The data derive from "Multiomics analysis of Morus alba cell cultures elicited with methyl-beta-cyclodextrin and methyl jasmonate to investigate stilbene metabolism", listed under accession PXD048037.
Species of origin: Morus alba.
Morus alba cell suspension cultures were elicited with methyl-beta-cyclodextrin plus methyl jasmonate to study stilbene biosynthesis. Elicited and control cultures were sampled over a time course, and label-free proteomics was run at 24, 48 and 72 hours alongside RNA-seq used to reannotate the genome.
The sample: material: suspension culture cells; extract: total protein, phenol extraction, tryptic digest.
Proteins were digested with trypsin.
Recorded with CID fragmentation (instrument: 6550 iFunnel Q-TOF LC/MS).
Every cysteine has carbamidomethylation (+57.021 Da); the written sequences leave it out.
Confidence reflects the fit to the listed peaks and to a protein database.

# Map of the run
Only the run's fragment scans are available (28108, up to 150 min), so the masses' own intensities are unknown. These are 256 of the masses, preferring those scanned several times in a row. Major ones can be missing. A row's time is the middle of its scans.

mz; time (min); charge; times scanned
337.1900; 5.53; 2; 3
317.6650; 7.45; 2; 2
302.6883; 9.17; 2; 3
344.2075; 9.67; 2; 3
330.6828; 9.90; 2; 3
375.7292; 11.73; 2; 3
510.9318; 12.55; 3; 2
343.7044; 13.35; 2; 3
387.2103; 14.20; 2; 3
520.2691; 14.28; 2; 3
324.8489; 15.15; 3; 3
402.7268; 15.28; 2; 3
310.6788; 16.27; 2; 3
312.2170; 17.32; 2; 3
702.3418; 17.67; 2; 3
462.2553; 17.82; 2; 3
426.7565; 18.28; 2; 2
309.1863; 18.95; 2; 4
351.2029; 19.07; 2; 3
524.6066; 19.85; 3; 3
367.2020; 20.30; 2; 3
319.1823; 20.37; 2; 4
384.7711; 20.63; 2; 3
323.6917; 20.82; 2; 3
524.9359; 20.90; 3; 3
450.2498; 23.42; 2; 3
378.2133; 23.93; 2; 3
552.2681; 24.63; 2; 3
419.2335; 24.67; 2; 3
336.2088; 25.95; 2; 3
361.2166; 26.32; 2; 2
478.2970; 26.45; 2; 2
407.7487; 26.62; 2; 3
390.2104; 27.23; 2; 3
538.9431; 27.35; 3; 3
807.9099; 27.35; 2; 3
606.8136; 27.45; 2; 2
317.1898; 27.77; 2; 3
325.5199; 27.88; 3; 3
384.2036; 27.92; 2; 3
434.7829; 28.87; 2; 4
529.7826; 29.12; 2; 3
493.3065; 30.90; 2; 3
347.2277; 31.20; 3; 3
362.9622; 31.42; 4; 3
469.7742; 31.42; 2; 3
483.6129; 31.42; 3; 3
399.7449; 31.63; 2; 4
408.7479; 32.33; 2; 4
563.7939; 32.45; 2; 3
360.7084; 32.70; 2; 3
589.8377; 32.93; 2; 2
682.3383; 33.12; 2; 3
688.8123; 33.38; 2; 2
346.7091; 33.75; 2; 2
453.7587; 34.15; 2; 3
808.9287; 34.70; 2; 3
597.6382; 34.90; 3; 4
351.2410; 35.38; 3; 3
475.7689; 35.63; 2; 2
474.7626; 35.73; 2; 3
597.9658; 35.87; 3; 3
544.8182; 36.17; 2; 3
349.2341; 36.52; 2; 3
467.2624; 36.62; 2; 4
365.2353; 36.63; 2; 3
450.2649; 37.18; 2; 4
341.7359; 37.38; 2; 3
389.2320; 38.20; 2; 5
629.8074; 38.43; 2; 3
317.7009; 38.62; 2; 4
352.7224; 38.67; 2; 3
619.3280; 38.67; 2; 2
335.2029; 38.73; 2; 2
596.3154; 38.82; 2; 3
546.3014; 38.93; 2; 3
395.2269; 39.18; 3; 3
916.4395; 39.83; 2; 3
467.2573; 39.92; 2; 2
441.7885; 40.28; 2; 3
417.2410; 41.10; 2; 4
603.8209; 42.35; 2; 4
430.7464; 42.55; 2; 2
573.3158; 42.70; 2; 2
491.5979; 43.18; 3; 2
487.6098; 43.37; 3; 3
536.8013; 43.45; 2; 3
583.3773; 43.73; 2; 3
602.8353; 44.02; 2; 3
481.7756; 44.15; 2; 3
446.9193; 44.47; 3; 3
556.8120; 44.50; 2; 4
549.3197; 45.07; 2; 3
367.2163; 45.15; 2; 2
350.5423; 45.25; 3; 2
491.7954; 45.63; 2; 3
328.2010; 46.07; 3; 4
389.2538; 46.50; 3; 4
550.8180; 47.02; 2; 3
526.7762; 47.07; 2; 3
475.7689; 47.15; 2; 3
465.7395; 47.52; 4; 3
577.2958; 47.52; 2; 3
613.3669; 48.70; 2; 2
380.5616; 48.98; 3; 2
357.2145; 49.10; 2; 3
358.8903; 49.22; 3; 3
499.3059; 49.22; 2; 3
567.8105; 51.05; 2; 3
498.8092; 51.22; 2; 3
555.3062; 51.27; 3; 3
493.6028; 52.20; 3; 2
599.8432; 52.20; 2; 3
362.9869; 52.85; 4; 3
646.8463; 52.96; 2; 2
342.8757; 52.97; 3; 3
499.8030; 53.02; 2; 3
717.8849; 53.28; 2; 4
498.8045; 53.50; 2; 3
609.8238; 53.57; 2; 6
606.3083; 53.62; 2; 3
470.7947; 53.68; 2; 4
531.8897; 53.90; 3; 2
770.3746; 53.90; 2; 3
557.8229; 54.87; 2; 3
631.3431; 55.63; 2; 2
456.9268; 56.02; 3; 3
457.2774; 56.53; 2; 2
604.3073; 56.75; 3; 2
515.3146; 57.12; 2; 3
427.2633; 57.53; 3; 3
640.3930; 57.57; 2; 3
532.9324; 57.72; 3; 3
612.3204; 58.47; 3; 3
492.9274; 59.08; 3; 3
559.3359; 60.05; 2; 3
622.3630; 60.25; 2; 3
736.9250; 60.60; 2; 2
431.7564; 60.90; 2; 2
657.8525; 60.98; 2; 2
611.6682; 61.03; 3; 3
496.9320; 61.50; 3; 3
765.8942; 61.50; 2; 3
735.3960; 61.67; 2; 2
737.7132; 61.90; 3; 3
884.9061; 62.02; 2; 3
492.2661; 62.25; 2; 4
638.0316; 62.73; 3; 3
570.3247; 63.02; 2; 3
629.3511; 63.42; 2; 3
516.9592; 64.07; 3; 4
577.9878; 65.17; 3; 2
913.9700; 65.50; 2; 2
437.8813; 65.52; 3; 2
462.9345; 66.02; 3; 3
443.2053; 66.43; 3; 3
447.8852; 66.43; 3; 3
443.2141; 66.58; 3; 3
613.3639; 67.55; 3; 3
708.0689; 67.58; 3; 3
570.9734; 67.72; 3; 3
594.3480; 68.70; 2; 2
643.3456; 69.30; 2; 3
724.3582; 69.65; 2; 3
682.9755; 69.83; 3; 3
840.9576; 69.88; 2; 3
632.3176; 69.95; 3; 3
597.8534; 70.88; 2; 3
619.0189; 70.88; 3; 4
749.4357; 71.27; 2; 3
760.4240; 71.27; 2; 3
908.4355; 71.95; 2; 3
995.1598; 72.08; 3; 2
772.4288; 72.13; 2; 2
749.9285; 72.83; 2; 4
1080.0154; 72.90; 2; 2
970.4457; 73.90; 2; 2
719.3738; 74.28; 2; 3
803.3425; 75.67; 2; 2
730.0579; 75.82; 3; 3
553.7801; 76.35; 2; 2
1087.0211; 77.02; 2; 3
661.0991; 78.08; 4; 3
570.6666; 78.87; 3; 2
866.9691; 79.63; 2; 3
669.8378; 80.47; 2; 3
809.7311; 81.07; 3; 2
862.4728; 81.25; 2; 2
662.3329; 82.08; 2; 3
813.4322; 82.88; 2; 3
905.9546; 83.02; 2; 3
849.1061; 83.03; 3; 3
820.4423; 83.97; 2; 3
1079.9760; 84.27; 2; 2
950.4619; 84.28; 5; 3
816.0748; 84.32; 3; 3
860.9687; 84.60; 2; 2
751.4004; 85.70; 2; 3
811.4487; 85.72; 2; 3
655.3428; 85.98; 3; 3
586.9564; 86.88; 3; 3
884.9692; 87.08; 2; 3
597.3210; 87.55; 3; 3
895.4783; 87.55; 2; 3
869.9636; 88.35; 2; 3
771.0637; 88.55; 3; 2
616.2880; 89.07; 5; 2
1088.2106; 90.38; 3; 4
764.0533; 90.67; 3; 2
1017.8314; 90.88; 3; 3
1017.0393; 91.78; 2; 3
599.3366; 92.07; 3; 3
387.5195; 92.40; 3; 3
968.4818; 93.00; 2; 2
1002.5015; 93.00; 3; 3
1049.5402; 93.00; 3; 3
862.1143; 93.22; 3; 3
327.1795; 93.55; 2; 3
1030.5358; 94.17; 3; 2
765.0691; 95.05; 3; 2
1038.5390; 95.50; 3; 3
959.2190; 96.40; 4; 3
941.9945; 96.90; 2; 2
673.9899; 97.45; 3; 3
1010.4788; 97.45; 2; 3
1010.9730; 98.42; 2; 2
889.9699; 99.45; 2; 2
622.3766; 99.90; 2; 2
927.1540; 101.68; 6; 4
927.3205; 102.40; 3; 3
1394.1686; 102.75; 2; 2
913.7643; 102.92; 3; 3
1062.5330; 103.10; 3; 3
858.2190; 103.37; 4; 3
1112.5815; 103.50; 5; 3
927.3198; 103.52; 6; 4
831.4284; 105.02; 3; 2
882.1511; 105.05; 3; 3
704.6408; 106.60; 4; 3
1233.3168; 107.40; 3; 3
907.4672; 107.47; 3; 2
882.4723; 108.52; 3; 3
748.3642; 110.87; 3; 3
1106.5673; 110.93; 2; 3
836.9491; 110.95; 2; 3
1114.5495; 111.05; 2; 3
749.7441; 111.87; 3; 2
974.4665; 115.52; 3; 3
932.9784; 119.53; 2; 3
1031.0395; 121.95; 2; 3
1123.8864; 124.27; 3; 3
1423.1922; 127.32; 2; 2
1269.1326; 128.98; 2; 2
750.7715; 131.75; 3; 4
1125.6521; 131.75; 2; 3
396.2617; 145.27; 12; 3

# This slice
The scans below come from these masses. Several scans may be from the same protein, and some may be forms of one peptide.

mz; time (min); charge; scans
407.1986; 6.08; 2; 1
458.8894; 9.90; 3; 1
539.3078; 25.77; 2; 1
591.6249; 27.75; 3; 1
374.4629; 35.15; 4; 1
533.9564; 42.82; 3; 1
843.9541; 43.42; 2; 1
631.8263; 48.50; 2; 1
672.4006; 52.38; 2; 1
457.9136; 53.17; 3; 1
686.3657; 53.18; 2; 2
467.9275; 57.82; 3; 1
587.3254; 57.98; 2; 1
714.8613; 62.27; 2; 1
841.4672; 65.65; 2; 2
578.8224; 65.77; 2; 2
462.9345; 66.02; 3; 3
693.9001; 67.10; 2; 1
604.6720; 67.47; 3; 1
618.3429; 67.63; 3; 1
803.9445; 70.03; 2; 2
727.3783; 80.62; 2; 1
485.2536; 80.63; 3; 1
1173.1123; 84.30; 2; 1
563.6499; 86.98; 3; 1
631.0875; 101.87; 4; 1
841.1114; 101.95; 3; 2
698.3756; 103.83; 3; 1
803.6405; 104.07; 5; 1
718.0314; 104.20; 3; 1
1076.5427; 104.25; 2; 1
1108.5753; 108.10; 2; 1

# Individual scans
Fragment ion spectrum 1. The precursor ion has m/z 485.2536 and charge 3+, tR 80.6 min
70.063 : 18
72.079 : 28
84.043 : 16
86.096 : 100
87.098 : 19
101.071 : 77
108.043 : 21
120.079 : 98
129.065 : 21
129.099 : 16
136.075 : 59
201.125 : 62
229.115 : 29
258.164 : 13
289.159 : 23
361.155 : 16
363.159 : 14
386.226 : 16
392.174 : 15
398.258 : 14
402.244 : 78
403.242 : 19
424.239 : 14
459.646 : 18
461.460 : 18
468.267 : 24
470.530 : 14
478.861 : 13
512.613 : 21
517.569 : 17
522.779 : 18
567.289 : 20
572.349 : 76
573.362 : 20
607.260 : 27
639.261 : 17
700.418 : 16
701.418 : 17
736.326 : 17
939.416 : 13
Peak identities: immonium L/I = 86.096, immonium F = 120.079, y3 = 402.244, immonium Q = 101.071, y5 = 572.349, a2 = 201.125, immonium Y = 136.075, b2 = 229.115, b5 = 607.260, y2 = 289.159, y9-H2O^2 = 522.779, b6-H2O = 736.326, y6 = 700.418, immonium Q-NH3 = 84.043, b3 = 392.174, y7^2 = 424.239, b8 = 939.416, y4^2 = 258.164
Proposed peptides:
* DLYQSFQGLLNR: near certain, 99%
Source protein: At4g15545-like C-terminal domain-containing protein (L484_016259, W9REQ7, Morus notabilis)

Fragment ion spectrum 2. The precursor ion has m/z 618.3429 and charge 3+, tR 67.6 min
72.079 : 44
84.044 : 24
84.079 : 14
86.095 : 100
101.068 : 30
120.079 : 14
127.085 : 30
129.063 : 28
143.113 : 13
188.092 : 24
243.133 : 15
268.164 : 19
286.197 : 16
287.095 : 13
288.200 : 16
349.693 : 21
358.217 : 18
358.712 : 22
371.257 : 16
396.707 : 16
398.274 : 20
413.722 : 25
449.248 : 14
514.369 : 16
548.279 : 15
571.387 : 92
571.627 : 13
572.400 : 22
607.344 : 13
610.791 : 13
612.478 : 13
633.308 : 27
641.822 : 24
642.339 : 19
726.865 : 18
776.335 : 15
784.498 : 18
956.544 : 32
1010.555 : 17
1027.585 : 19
Peak identities: immonium L/I = 86.095, y5 = 571.387, immonium V = 72.079, y9 = 956.544, b12-NH3^2 = 633.308, b7^2 = 413.722, b12^2 = 641.822, immonium Q-NH3 = 84.044, b6^2 = 349.693, b3 = 398.274, y10 = 1027.585, b2-NH3 = 268.164, b14^2 = 726.865, y7 = 784.498, y10-NH3 = 1010.555, y2 = 288.200, y4 = 514.369, y5^2 = 286.197, b8^2 = 449.248, internal GDN = 287.095
Proposed peptides:
* K[+43.0058]ILDQGQAGDNVGLLLR: likely, 75%
* [+43.0058]-KILDQGQAGDNVGLLLR: long shot, 15%
The peaks do not settle the modification site.
Source protein: Elongation factor Tu (L484_025018, W9QVI5, Morus notabilis)

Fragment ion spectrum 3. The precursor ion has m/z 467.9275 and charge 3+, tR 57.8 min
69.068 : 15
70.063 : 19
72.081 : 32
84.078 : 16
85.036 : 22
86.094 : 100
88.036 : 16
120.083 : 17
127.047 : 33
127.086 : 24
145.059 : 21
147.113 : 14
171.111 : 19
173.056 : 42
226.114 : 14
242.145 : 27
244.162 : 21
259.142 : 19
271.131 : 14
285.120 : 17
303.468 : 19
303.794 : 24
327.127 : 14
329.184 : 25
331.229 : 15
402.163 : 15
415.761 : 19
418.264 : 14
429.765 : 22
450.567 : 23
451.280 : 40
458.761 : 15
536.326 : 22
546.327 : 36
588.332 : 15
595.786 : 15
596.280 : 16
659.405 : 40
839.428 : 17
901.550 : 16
Peak identities: immonium L/I = 86.094, b2 = 173.056, y8^2 = 451.280, y6 = 659.405, y5 = 546.327, immonium V = 72.081, internal LQS = 329.184, y10^2 = 536.326, a2 = 145.059, y7^2 = 415.761, b9-NH3 = 839.428, y8 = 901.550, b5 = 402.163, y3 = 331.229, y1 = 147.113, y4 = 418.264
Proposed peptides:
* GDASAVAK[+43.0058]LQSAIK: very likely, 90%
Source protein: Superoxide dismutase (L484_011225, W9RUJ9, Morus notabilis)

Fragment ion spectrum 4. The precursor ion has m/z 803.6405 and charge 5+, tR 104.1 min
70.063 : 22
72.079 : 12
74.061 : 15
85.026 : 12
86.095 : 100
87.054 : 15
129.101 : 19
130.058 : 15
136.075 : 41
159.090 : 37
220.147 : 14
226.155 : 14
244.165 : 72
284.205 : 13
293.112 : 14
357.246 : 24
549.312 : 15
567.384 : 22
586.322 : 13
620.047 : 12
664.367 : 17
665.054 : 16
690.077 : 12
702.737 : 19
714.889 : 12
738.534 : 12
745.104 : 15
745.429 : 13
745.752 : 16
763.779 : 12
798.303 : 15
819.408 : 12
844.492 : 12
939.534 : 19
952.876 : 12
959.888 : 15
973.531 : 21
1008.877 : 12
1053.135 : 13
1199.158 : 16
Peak identities: immonium L/I = 86.095, y2 = 244.165, immonium Y = 136.075, immonium W = 159.090, y3 = 357.246, immonium P = 70.063, y5 = 567.384, y8 = 973.531, b17^2 = 939.534, y1-H2O = 129.101, b20^3 = 745.104, immonium N = 87.054, y1^2 = 74.061, internal EY = 293.112, y2-H2O = 226.155, y7 = 844.492, immonium V = 72.079
Proposed peptides:
* KVPVLVHHDKPLAESQVILEYIDETWENYPILPK as its M+1 isotope: toss-up, 40%
* KVPVLVHHNKPLAESQVILEYIDETWENYPILPK as its M+2 isotope: long shot, 15%
* KVPVLVHHN[+0.9840]KPLAESQVILEYIDETWENYPILPK as its M+1 isotope: long shot, 5%
Source protein: glutathione transferase (L484_023664, W9RGX0, Morus notabilis), if the peptide is right

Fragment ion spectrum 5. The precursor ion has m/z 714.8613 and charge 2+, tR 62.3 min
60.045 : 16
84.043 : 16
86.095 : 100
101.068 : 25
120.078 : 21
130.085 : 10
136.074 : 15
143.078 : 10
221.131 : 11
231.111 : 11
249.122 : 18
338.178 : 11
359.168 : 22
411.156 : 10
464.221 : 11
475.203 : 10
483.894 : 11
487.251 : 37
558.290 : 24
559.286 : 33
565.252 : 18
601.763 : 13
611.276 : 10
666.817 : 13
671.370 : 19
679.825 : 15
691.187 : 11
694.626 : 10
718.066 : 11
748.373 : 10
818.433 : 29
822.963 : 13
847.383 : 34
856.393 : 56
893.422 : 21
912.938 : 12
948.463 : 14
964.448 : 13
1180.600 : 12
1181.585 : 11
Peak identities: immonium L/I = 86.095, y4 = 487.251, y7 = 818.433, y5 = 558.290, b3-H2O = 359.168, immonium F = 120.078, y6 = 671.370, b2 = 249.122, immonium S = 60.045, immonium Q-NH3 = 84.043, y10 = 1180.600, b2-H2O = 231.111, b4 = 464.221, a2 = 221.131, y1-NH3 = 130.085, b5 = 611.276
Proposed peptides:
* FTQSFFLAPQDK: near certain, 99%
Source protein: Ras GTPase-activating protein-binding protein 1 (L484_026432, W9QNW9, Morus notabilis)

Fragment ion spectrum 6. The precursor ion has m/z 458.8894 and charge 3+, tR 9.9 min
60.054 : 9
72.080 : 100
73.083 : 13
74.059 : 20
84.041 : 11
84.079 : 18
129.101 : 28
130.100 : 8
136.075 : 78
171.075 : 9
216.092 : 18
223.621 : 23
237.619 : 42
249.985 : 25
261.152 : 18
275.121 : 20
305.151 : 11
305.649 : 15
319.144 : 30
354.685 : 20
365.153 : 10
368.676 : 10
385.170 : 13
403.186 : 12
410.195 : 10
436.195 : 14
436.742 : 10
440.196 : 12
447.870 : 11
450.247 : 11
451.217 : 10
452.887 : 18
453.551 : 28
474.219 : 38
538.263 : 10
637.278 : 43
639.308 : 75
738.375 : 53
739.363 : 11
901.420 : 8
Peak identities: immonium V = 72.080, immonium Y = 136.075, y5 = 639.308, y6 = 738.375, b5 = 637.278, b4 = 474.219, b5^2 = 319.144, y1-H2O = 129.101, y1^2 = 74.059, b2 = 275.121, immonium K-NH3 = 84.079, p-H2O^3 = 452.887, y2 = 261.152, b3-H2O = 385.170, immonium V M+1 = 73.083, b3 = 403.186, b7-H2O^2 = 410.195, y4 = 538.263, y7^2 = 451.217, b6^2 = 368.676, y7 = 901.420
Proposed peptides:
* HHQAYVTNYNK: near certain, 99%
Source protein: Superoxide dismutase (L484_011225, W9RUJ9, Morus notabilis)

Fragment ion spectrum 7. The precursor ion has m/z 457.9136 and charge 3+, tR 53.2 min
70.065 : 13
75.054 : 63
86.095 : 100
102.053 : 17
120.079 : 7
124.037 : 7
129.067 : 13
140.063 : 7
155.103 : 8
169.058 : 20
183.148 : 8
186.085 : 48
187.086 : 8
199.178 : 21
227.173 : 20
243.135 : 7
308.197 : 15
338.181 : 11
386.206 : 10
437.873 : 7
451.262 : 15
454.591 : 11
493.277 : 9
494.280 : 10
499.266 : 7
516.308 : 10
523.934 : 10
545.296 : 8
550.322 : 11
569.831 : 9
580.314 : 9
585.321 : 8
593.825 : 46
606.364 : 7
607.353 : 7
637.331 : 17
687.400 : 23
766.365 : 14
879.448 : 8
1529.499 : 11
Peak identities: immonium L/I = 86.095, b2 = 186.085, y10^2 = 593.825, internal II-CO = 199.178, b2-NH3 = 169.058, internal II = 227.173, y5 = 637.331, internal PPI = 308.197, y3 = 451.262, y6 = 766.365, immonium P = 70.065, y2 = 338.181, internal PPIIE = 550.322, y4 = 580.314, b5 = 493.277, y9^2 = 545.296, y10-NH3^2 = 585.321, y7 = 879.448, internal IE = 243.135, b6 = 606.364
Proposed peptides:
* GQPPIIEGELYR: near certain, 99%
Source protein: CS domain-containing protein (L484_006823, W9RP37, Morus notabilis)

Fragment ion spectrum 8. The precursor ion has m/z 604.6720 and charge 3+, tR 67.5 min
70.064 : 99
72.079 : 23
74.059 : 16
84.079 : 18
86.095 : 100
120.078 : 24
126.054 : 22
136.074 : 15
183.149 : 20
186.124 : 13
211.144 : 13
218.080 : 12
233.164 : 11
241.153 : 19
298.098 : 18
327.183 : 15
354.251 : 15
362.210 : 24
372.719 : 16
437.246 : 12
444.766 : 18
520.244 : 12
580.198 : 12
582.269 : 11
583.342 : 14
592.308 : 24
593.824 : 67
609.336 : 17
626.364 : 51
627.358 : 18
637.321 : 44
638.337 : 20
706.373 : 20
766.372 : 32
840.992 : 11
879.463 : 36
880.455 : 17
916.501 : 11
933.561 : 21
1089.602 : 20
Peak identities: immonium L/I = 86.095, immonium P = 70.064, y10^2 = 593.824, b6 = 626.364, y5 = 637.321, y7 = 879.463, y6 = 766.372, b7^2 = 362.210, immonium V = 72.079, b9 = 933.561, internal PI-CO = 183.149, y9 = 1089.602, b6-NH3 = 609.336, immonium Y = 136.074, internal KG = 186.124, internal PI = 211.144
Proposed peptides:
* [+43.0058]-VGLKGQPPIIEGELYR: long shot, 15%
* VGLK[+43.0058]GQPPIIEGELYR: long shot, 10%
The peaks do not settle the modification site.
Source protein: CS domain-containing protein (L484_006823, W9RP37, Morus notabilis), if the peptide is right

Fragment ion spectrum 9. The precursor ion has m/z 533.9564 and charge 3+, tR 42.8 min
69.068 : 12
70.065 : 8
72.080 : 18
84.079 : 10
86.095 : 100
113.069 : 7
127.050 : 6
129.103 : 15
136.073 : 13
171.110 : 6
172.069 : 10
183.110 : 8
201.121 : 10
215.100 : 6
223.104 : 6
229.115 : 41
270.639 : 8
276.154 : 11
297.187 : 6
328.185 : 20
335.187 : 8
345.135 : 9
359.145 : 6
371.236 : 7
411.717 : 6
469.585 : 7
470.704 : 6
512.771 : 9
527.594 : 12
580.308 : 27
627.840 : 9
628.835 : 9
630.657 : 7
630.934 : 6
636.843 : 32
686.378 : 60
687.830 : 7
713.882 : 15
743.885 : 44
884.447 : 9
Peak identities: no ion series assigned
Proposed peptides: unassigned

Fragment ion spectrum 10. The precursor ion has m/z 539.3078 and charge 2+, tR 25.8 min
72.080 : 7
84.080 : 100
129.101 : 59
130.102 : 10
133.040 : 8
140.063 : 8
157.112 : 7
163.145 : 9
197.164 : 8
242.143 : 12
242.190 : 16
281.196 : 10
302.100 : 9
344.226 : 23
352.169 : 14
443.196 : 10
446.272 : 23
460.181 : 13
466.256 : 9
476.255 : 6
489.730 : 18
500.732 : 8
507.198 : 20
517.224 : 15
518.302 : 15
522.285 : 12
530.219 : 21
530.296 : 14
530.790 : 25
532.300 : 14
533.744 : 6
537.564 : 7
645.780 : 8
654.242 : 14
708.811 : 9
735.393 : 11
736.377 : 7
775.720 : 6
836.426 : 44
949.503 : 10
Peak identities: immonium K-NH3 = 84.080, y8 = 836.426, p-NH3^2 = 530.790, y4 = 446.272, b2 = 242.190, p-H2O^2 = 530.296, y7 = 735.393, y9 = 949.503, y9-H2O^2 = 466.256
Proposed peptides:
* KITSMAIASR: very likely, 90%
Source protein: At4g15545-like C-terminal domain-containing protein (L484_016259, W9REQ7, Morus notabilis)

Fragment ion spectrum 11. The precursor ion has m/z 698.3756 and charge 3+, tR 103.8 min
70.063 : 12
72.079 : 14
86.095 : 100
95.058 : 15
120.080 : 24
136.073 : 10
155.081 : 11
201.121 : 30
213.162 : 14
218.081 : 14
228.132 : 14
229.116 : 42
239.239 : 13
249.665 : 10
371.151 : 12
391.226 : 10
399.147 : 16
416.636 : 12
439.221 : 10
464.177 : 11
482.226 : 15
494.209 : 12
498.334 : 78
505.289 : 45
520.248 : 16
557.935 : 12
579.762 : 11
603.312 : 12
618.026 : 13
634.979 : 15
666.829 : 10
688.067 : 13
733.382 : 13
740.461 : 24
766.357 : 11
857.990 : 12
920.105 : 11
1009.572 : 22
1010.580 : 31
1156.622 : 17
Peak identities: immonium L/I = 86.095, y4 = 498.334, y9^2 = 505.289, b2 = 229.116, a2 = 201.121, immonium F = 120.080, y6 = 740.461, y9 = 1009.572, y10 = 1156.622, internal PGDE = 399.147, internal LN = 228.132, b5 = 603.312, immonium P = 70.063, internal PG = 155.081, b6 = 766.357, immonium Y = 136.073, b4-NH3 = 439.221
Proposed peptides:
* DLLNFYK[+43.0058]FPGDEIPIIR: toss-up, 40%
Source protein: Elongation factor Tu (L484_025018, W9QVI5, Morus notabilis), if the peptide is right

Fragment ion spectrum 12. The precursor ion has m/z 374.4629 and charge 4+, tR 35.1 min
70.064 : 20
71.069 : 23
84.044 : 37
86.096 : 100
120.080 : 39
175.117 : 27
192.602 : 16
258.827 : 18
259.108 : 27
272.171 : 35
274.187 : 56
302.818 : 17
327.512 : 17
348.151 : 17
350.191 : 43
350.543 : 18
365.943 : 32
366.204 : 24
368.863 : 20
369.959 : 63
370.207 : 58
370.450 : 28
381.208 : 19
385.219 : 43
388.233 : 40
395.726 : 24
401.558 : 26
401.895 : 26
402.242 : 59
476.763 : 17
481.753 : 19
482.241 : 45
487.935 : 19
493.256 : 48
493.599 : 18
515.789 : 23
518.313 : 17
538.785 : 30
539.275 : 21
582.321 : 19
Peak identities: immonium L/I = 86.096, p-H2O^4 = 369.959, y3 = 402.242, p-NH3^4 = 370.207, y2 = 274.187, b9-NH3^2 = 482.241, y3-NH3 = 385.219, y10^3 = 388.233, immonium F = 120.080, immonium Q-NH3 = 84.044, b10-NH3^2 = 538.785, y1 = 175.117, b2-NH3 = 259.108, b7-H2O^2 = 395.726, immonium P = 70.064, b9-H2O^2 = 481.753, y8^2 = 476.763
Proposed peptides:
* QFGPIKHDGIQVR: very likely, 90%
Source protein: Ras GTPase-activating protein-binding protein 1 (L484_026432, W9QNW9, Morus notabilis)

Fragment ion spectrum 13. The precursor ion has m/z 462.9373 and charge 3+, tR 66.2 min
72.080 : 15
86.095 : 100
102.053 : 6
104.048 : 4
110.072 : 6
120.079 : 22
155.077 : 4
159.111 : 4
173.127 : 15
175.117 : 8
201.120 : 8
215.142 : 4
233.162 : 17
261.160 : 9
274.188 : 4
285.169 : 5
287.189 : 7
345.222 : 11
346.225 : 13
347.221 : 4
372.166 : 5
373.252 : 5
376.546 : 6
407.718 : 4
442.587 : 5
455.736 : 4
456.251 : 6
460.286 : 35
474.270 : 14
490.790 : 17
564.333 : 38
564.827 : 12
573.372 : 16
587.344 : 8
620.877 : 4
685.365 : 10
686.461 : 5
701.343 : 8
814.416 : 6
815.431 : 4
Peak identities: immonium L/I = 86.095, y4 = 460.286, y5 = 573.372, a2 = 173.127, immonium V = 72.080, b2 = 201.120, y1 = 175.117, b6 = 701.343, y5^2 = 287.189, b7 = 814.416, y6 = 686.461, y3 = 373.252, y2 = 274.188, b7^2 = 407.718
Proposed peptides:
* VTAEK[+43.0058]EILSVVR: likely, 80%
Source protein: CS domain-containing protein (L484_006823, W9RP37, Morus notabilis), if the peptide is right

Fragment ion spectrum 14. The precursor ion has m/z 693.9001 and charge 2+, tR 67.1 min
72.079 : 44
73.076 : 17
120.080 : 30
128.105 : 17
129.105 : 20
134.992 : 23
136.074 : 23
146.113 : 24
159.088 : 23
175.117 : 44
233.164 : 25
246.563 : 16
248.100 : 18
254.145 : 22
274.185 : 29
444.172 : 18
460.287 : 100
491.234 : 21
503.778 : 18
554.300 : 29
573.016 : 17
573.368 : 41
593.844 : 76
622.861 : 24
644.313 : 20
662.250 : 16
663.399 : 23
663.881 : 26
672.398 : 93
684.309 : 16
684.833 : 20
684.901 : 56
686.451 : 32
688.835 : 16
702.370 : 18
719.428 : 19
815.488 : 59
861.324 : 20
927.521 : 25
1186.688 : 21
Peak identities: y4 = 460.287, y10^2 = 593.844, y7 = 815.488, p-H2O^2 = 684.901, y1 = 175.117, immonium V = 72.079, y5 = 573.368, y6 = 686.451, b5-H2O = 554.300, y2 = 274.185, b8 = 927.521, b3-H2O = 254.145, y10 = 1186.688, b6-NH3 = 684.309
Proposed peptides:
* VTAEK[+43.0058]EILSVVR: likely, 80%
* [+43.0058]-VTAEKEILSVVR: long shot, 10%
The peaks do not settle the modification site.
Source protein: CS domain-containing protein (L484_006823, W9RP37, Morus notabilis)

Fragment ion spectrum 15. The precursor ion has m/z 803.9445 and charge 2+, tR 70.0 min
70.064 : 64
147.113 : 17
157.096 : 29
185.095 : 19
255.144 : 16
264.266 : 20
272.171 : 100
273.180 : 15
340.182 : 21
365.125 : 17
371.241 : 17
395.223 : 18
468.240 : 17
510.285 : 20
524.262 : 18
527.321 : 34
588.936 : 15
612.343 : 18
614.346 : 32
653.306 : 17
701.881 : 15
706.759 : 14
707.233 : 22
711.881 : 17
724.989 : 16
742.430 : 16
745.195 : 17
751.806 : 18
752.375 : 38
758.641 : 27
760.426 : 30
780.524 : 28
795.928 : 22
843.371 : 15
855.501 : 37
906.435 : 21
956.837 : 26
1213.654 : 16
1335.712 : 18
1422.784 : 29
Peak identities: y2 = 272.171, immonium P = 70.064, b7 = 752.375, y8 = 855.501, y5 = 527.321, y14^2 = 760.426, a2 = 157.096, y13 = 1422.784, internal PIE = 340.182, b2 = 185.095, b13 = 1335.712, b5 = 524.262, b4 = 395.223, y3 = 371.241, b6 = 653.306, y2-NH3 = 255.144, y7 = 742.430
Proposed peptides:
* SPPIEEVIQSGVVPR: near certain, 99%
Source protein: Importin subunit alpha (L484_006217, W9R5N1, Morus notabilis)

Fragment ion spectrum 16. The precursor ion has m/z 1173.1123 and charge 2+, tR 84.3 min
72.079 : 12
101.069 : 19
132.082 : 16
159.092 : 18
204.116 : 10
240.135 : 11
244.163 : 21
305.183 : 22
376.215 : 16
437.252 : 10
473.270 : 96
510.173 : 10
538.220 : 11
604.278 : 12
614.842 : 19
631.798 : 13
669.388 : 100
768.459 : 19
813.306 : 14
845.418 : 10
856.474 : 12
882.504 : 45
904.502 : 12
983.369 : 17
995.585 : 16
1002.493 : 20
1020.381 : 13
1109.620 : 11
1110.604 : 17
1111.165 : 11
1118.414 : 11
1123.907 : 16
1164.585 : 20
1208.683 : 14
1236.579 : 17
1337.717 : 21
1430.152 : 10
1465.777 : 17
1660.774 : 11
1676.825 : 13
Peak identities: no ion series assigned
Proposed peptides: no reliable match

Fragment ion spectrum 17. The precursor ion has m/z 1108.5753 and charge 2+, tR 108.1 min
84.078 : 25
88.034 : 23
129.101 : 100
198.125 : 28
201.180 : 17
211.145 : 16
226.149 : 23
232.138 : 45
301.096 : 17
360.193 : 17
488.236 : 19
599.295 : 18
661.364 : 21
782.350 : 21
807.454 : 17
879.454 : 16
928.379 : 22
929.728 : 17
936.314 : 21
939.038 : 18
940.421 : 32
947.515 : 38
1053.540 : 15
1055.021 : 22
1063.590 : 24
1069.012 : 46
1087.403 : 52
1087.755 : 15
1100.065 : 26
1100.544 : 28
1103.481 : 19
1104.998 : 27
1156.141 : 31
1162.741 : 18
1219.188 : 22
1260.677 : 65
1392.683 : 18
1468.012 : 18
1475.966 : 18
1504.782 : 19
Peak identities: y11 = 1260.677, y2 = 232.138, p-NH3^2 = 1100.065, y13 = 1504.782, b12-H2O = 1392.683, y3 = 360.193, b7-H2O = 807.454, b9 = 1053.540
Proposed peptides:
* [-17.0265]-QLDKPFLMPIEDVFSIQGR: very likely, 90%
Source protein: Elongation factor Tu (L484_025018, W9QVI5, Morus notabilis)

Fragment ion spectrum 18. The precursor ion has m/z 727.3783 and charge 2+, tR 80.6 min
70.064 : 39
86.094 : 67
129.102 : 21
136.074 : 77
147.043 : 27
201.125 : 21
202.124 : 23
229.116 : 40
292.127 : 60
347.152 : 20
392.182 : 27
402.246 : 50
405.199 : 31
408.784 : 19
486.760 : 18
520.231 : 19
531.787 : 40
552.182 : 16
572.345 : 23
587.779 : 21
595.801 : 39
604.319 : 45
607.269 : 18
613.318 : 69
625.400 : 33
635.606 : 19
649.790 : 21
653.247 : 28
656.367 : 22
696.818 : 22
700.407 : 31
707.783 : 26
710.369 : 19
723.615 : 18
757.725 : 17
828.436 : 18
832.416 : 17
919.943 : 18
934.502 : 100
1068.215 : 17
The same neutral mass as scan 1, at another charge and at about the same time. Shared peaks include scan 1's b2, b3, b5, y3, y5 and y6.
Peak identities: y8 = 934.502, immonium Y = 136.074, y10^2 = 613.318, immonium L/I = 86.094, internal YQ = 292.127, y3 = 402.246, y10-H2O^2 = 604.319, y9^2 = 531.787, b2 = 229.116, y6 = 700.407, b3 = 392.182, y5 = 572.345, a2 = 201.125, b4 = 520.231, b5 = 607.269
Proposed peptides:
* DLYQSFQGLLNR: near certain, 99%
Source protein: At4g15545-like C-terminal domain-containing protein (L484_016259, W9REQ7, Morus notabilis)

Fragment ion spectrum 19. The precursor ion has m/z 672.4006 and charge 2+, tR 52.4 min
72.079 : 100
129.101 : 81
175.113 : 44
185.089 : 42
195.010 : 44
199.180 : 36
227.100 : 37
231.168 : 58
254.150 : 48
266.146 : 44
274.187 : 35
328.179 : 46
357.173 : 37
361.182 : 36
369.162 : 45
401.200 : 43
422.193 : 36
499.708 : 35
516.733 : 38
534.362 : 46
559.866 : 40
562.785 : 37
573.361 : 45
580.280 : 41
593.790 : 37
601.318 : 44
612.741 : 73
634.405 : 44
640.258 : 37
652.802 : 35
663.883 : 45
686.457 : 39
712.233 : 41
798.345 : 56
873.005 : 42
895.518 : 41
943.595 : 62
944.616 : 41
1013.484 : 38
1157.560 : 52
Peak identities: immonium V = 72.079, y8 = 943.595, b3-H2O = 254.150, p-NH3^2 = 663.883, b4 = 401.200, y6 = 686.457, y2 = 274.187
Proposed peptides:
* VTAEKEILSVVR: very likely, 90%
Source protein: CS domain-containing protein (L484_006823, W9RP37, Morus notabilis)

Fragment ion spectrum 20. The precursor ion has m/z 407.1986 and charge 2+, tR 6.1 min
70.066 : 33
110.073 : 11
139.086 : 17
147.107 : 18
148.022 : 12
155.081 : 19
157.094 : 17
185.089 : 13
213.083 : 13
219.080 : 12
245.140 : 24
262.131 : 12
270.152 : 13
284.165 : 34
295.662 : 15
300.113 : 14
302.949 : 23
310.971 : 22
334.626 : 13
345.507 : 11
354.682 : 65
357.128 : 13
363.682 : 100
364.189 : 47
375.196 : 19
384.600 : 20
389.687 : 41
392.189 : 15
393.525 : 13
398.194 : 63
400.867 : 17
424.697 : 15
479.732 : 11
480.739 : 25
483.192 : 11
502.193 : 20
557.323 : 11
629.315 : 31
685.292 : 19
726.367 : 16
Peak identities: y6^2 = 363.682, y6-H2O^2 = 354.682, p-H2O^2 = 398.194, immonium P = 70.066, y5 = 629.315, a2 = 157.094, y6 = 726.367, b3 = 300.113, b2 = 185.089, immonium H = 110.073
Proposed peptides:
* SPDMVHK: likely, 65%
Source protein: Ras GTPase-activating protein-binding protein 1 (L484_026432, W9QNW9, Morus notabilis), if the peptide is right

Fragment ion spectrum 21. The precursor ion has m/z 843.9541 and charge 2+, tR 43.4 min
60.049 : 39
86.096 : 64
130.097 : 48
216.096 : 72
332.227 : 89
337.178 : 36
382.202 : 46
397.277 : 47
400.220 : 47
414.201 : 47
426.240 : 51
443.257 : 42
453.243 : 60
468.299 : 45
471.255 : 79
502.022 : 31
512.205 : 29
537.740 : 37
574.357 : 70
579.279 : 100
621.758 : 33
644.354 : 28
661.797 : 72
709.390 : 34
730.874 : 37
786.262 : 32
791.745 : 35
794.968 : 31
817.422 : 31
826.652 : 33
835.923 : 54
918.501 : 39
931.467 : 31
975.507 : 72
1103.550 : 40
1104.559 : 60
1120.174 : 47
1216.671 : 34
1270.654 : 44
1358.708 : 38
Peak identities: y3 = 332.227, b6 = 471.255, b3 = 216.096, y9 = 975.507, y5 = 574.357, immonium L/I = 86.096, b6-H2O = 453.243, b5 = 400.220, b5-H2O = 382.202, y12-NH3 = 1270.654, y10 = 1103.550, y8 = 918.501, y13 = 1358.708, y11 = 1216.671, y12^2 = 644.354
Proposed peptides:
* GSALAALQGTNEEIGKK: near certain, 99%
Source protein: Elongation factor Tu (L484_025018, W9QVI5, Morus notabilis)

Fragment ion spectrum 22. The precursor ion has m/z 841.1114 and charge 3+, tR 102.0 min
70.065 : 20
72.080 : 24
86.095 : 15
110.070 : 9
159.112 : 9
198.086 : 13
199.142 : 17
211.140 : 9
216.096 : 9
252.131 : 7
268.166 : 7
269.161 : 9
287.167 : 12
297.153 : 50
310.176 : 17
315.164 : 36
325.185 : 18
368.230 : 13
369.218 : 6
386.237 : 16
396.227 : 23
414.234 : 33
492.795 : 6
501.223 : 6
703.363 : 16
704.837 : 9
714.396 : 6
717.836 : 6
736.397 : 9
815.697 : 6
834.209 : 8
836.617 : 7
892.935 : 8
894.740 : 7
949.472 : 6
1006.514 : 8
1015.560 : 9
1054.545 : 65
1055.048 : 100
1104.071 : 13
Peak identities: y17^2 M+1 = 1055.048, y17^2 = 1054.545, b4-H2O = 297.153, b4 = 315.164, b5 = 414.234, immonium V = 72.080, b5-H2O = 396.227, immonium P = 70.065, y2 = 310.176, internal VV = 199.142, a5 = 386.237, immonium L/I = 86.095, y18^2 = 1104.071, b3-H2O = 198.086, b3 = 216.096, immonium H = 110.070, y14^2 = 892.935, y15^2 = 949.472
Proposed peptides:
* GASVVPLLGIDVWEHAYYLQYK: very likely, 90%
Source protein: Superoxide dismutase (L484_011225, W9RUJ9, Morus notabilis)

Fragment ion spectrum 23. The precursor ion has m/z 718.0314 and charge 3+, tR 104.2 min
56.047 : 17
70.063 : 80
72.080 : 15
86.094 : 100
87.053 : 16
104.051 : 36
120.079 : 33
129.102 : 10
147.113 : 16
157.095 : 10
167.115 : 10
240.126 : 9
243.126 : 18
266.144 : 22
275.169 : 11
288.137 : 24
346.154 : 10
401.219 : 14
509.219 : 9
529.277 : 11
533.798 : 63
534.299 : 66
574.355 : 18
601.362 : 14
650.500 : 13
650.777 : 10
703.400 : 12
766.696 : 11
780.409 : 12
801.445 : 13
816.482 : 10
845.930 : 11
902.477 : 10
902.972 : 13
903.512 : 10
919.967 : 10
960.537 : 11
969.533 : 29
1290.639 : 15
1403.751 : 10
Peak identities: immonium M = 104.051, immonium F = 120.079, y5 = 574.355, y1 = 147.113, immonium V = 72.080, y6 = 703.400, y9 = 960.537, y2 = 275.169, y7 = 816.482, y8 = 903.512, y1-H2O = 129.102
Proposed peptides:
* GSLGWAIDMNFGSLESLVQK: very likely, 90%
Source protein: Superoxide dismutase (L484_011225, W9RUJ9, Morus notabilis)

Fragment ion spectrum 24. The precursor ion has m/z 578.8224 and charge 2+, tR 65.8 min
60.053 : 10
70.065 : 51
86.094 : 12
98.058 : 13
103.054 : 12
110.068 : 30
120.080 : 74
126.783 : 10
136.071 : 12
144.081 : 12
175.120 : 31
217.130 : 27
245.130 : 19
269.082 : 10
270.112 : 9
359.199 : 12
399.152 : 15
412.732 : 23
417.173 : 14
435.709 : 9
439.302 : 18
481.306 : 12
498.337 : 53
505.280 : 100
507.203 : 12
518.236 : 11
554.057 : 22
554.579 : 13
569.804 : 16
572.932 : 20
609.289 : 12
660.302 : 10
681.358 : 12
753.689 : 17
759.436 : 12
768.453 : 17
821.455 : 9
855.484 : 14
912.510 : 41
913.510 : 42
Peak identities: y9^2 = 505.280, immonium F = 120.080, y4 = 498.337, immonium P = 70.065, y8 M+1 = 913.510, y8 = 912.510, y1 = 175.120, a2 = 217.130, b2 = 245.130, internal PGDE = 399.152, b4 = 417.173, y7 = 855.484, y4-NH3 = 481.306, internal PGDEIP = 609.289, immonium L/I = 86.094
Proposed peptides:
* FPGDEIPIIR: near certain, 99%
Source protein: Elongation factor Tu (L484_025018, W9QVI5, Morus notabilis)

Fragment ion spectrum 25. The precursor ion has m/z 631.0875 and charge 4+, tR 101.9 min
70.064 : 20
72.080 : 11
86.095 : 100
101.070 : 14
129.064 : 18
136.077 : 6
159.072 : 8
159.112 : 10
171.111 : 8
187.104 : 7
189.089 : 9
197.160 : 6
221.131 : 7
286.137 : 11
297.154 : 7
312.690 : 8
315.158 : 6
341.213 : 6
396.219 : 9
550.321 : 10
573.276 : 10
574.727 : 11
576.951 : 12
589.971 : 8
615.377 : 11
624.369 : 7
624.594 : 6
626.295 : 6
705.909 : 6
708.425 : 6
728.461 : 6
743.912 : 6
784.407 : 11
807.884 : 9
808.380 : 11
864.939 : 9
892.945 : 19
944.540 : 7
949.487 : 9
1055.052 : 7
Peak identities: immonium L/I = 86.095, immonium P = 70.064, y14^2 = 892.945, b2 = 129.064, a2 = 101.070, y12^2 M+1 = 808.380, immonium V = 72.080, y15^2 = 949.487, b5-H2O = 396.219, y12^2 = 807.884, b7 = 624.369, b4-H2O = 297.154, immonium Y = 136.077
Proposed peptides:
* GASVVPLLGIDVWEHAYYLQYK: toss-up, 60%
Source protein: Superoxide dismutase (L484_011225, W9RUJ9, Morus notabilis), if the peptide is right

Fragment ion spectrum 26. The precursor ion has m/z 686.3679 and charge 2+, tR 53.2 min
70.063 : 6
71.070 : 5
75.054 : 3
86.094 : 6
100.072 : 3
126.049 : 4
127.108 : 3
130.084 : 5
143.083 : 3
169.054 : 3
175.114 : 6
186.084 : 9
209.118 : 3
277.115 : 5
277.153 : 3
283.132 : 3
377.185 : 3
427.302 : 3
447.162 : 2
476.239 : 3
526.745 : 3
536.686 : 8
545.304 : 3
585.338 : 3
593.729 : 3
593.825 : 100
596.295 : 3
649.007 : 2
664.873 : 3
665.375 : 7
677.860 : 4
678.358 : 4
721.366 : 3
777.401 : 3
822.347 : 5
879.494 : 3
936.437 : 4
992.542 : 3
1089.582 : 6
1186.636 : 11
The same neutral mass as scan 7, at another charge and at about the same time. Recurring here: that scan's b2, y9^2 and y10^2.
Peak identities: y10^2 = 593.825, y10 = 1186.636, b2 = 186.084, immonium L/I = 86.094, immonium P = 70.063, y9 = 1089.582, p-NH3^2 M+1 = 678.358, p-NH3^2 = 677.860, internal LY = 277.153, b5-NH3 = 476.239, y9^2 = 545.304, y8 = 992.542
Proposed peptides:
* GQPPIIEGELYR: very likely, 90%
Source protein: CS domain-containing protein (L484_006823, W9RP37, Morus notabilis)

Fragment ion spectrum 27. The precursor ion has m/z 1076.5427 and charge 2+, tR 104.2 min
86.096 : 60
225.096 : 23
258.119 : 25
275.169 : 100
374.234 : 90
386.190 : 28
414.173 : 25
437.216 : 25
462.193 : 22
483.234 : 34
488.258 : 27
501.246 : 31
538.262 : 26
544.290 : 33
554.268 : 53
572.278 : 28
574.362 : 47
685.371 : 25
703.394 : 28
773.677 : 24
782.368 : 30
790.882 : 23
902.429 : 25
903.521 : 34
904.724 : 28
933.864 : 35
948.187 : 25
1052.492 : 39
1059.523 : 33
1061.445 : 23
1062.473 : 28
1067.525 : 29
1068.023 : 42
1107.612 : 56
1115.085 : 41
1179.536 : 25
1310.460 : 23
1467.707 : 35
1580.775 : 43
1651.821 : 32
Same neutral mass as scan 23, at another charge and at about the same time. Recurring here: that scan's y2, y5, y6 and y8.
Peak identities: y2 = 275.169, y3 = 374.234, immonium L/I = 86.096, y10 = 1107.612, b6-H2O = 554.268, y5 = 574.362, y14 = 1580.775, p-NH3^2 = 1068.023, y13 = 1467.707, y8 = 903.521, b5-H2O = 483.234, y15 = 1651.821, b5 = 501.246, b8-H2O = 782.368, p-H2O^2 = 1067.525, b6 = 572.278, y6 = 703.394, b7 = 685.371
Proposed peptides:
* GSLGWAIDMNFGSLESLVQK: very likely, 90%
Source protein: Superoxide dismutase (L484_011225, W9RUJ9, Morus notabilis)

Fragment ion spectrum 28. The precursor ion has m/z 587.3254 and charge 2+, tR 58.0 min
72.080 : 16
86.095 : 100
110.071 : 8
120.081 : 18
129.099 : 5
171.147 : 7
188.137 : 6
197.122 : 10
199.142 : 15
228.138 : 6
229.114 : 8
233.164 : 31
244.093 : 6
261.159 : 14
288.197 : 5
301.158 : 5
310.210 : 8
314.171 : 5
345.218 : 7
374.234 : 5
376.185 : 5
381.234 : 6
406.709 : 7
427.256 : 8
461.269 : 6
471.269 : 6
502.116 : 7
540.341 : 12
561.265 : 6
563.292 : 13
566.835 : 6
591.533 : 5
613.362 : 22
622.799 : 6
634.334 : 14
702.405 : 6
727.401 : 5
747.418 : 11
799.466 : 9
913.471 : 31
Peak identities: immonium L/I = 86.095, y8 = 913.471, a2 = 233.164, y5 = 613.362, immonium F = 120.081, b2 = 261.159, b5 = 561.265, y6 = 727.401, b3 = 376.185, y2 = 288.197
Proposed peptides:
* IFDANPDILR: very likely, 90%
Source protein: glucan endo-1,3-beta-D-glucosidase (L484_000349, W9SDZ3, Morus notabilis)
Apparently also in the isolation window: VVDLLAPYQR, charge 2, m/z 587.34; its peaks: b2 = 199.142, b3 = 314.171, b4 = 427.256, b5 = 540.341, y4 = 563.292

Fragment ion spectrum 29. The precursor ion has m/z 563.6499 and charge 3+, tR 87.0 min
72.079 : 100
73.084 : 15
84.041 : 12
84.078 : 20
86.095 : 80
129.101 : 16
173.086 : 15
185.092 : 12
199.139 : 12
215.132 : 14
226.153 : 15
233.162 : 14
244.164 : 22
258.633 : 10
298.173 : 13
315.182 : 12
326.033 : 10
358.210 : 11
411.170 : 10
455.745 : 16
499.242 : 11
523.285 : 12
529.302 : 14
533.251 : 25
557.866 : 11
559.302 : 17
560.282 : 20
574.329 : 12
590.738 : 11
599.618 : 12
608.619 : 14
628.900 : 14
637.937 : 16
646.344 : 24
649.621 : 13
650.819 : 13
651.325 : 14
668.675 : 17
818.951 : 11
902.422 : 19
Peak identities: immonium V = 72.079, immonium L/I = 86.095, y5 = 533.251, y6 = 646.344, b6 = 559.302, y1-H2O = 129.101, immonium V M+1 = 73.084, b3-H2O = 298.173, b2-H2O = 185.092
Proposed peptides:
* TTLTAAITK[+43.0058]VLAEEGK: long shot, 35%
Source protein: Elongation factor Tu (L484_025018, W9QVI5, Morus notabilis), if the peptide is right

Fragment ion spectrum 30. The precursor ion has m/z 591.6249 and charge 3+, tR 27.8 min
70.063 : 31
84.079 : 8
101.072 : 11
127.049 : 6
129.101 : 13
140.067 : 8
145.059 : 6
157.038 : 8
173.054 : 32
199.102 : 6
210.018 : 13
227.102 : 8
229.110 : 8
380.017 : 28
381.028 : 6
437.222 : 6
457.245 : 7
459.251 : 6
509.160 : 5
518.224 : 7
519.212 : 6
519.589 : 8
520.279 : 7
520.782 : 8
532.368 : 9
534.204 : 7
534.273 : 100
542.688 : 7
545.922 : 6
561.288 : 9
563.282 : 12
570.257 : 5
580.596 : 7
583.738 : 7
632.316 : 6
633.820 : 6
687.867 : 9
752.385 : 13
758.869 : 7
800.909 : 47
Peak identities: y14^3 = 534.273, y14^2 = 800.909, b2 = 173.054, immonium P = 70.063, y13^2 = 752.385, immonium Q = 101.072, y5 = 561.288, y12^2 = 687.867, y8^2 = 459.251, a2 = 145.059
Proposed peptides:
* GDPEIDTQKVEPETSK: very likely, 90%
Source protein: CS domain-containing protein (L484_006823, W9RP37, Morus notabilis)

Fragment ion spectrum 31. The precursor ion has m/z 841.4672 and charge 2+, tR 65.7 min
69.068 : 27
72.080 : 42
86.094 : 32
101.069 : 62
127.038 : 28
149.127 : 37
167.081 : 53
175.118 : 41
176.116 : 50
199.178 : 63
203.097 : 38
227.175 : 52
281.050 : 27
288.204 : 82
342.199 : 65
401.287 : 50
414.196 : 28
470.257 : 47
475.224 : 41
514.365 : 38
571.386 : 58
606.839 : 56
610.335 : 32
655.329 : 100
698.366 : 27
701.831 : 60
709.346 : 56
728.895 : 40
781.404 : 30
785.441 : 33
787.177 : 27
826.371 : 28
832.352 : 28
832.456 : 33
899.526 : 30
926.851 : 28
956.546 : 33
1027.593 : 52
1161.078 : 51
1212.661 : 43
Peak identities: b6 = 655.329, y2 = 288.204, b3 = 342.199, a2 = 199.178, immonium Q = 101.069, y5 = 571.386, y12^2 = 606.839, b7-NH3 = 709.346, b2 = 227.175, y10 = 1027.593, y3 = 401.287, b4 = 470.257, y12 = 1212.661, immonium V = 72.080, y1 = 175.118, y4 = 514.365, y9 = 956.546, p-H2O^2 = 832.456, immonium L/I = 86.094, y8 = 899.526, internal LDQG = 414.196
Proposed peptides:
* ILDQGQAGDNVGLLLR: near certain, 99%
Source protein: Elongation factor Tu (L484_025018, W9QVI5, Morus notabilis)

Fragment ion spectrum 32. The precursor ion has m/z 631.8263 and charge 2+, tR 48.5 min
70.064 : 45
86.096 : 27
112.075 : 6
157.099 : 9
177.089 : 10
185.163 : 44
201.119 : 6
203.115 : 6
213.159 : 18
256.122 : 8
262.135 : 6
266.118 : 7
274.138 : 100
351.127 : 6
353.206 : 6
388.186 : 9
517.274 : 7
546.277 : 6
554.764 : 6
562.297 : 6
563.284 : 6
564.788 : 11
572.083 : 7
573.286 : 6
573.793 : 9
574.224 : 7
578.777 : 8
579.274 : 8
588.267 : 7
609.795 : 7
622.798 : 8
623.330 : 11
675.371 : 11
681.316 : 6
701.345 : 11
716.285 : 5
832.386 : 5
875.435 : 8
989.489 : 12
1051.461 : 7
Peak identities: no ion series assigned
Proposed peptides: no peptide assigned

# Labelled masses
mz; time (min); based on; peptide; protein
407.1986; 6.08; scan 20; SPDMVHK (uncertain); Ras GTPase-activating protein-binding protein 1 (W9QNW9), if the peptide is right
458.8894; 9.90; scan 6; HHQAYVTNYNK; Superoxide dismutase (W9RUJ9)
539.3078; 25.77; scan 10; KITSMAIASR; At4g15545-like C-terminal domain-containing protein (W9REQ7)
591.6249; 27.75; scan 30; GDPEIDTQKVEPETSK; CS domain-containing protein (W9RP37)
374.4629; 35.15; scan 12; QFGPIKHDGIQVR; Ras GTPase-activating protein-binding protein 1 (W9QNW9)
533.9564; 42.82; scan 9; unknown; -
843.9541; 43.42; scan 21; GSALAALQGTNEEIGKK; Elongation factor Tu (W9QVI5)
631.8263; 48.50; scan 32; unknown; -
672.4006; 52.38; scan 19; VTAEKEILSVVR; CS domain-containing protein (W9RP37)
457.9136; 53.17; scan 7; GQPPIIEGELYR; CS domain-containing protein (W9RP37)
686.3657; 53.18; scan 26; GQPPIIEGELYR; CS domain-containing protein (W9RP37)
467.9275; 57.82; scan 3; GDASAVAK[+43.0058]LQSAIK; Superoxide dismutase (W9RUJ9)
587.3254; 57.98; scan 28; IFDANPDILR; glucan endo-1,3-beta-D-glucosidase (W9SDZ3)
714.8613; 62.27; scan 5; FTQSFFLAPQDK; Ras GTPase-activating protein-binding protein 1 (W9QNW9)
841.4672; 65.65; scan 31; ILDQGQAGDNVGLLLR; Elongation factor Tu (W9QVI5)
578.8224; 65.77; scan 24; FPGDEIPIIR; Elongation factor Tu (W9QVI5)
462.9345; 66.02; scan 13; VTAEK[+43.0058]EILSVVR (uncertain); CS domain-containing protein (W9RP37), if the peptide is right
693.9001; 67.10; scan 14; VTAEK[+43.0058]EILSVVR (site uncertain); CS domain-containing protein (W9RP37)
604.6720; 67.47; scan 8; [+43.0058]-VGLKGQPPIIEGELYR (only a guess); CS domain-containing protein (W9RP37), if the peptide is right
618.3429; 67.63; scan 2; K[+43.0058]ILDQGQAGDNVGLLLR (site uncertain); Elongation factor Tu (W9QVI5)
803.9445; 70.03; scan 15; SPPIEEVIQSGVVPR; Importin subunit alpha (W9R5N1)
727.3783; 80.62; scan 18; DLYQSFQGLLNR; At4g15545-like C-terminal domain-containing protein (W9REQ7)
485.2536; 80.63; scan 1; DLYQSFQGLLNR; At4g15545-like C-terminal domain-containing protein (W9REQ7)
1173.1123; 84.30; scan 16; unknown; -
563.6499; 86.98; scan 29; TTLTAAITK[+43.0058]VLAEEGK (only a guess); Elongation factor Tu (W9QVI5), if the peptide is right
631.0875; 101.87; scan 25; GASVVPLLGIDVWEHAYYLQYK (uncertain); Superoxide dismutase (W9RUJ9), if the peptide is right
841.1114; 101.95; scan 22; GASVVPLLGIDVWEHAYYLQYK; Superoxide dismutase (W9RUJ9)
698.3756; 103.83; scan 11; DLLNFYK[+43.0058]FPGDEIPIIR (only a guess); Elongation factor Tu (W9QVI5), if the peptide is right
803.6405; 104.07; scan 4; KVPVLVHHDKPLAESQVILEYIDETWENYPILPK as its M+1 isotope (only a guess); glutathione transferase (W9RGX0), if the peptide is right
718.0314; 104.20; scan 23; GSLGWAIDMNFGSLESLVQK; Superoxide dismutase (W9RUJ9)
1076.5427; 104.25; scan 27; GSLGWAIDMNFGSLESLVQK; Superoxide dismutase (W9RUJ9)
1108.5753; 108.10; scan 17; [-17.0265]-QLDKPFLMPIEDVFSIQGR; Elongation factor Tu (W9QVI5)

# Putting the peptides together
- Scans 1, 10 and 18: 2 peptides of At4g15545-like C-terminal domain-containing protein (L484_016259, W9REQ7, Morus notabilis). These scans cover residues 39-48 and 328-339 of its 342 residues.
- Scans 2, 17, 21, 24 and 31: 5 peptides of Elongation factor Tu (L484_025018, W9QVI5, Morus notabilis). These scans cover residues 239-265, 284-302 and 343-359 of its 473 residues. Scans 11 and 29 may belong here too.
- Scans 3, 6, 22, 23 and 27: 4 peptides of Superoxide dismutase (L484_011225, W9RUJ9, Morus notabilis). These scans cover residues 58-68, 80-93, 122-141 and 181-202 of its 232 residues. Scan 25 may belong here too.
- Scans 5 and 12: 2 peptides of Ras GTPase-activating protein-binding protein 1 (L484_026432, W9QNW9, Morus notabilis). These scans cover residues 110-121 and 328-340 of its 490 residues. Scan 20 may belong here too.
- Scans 7, 14, 19, 26 and 30: 3 peptides of CS domain-containing protein (L484_006823, W9RP37, Morus notabilis). These scans cover residues 59-70, 192-203 and 239-254 of its 310 residues. Scans 8 and 13 may belong here too.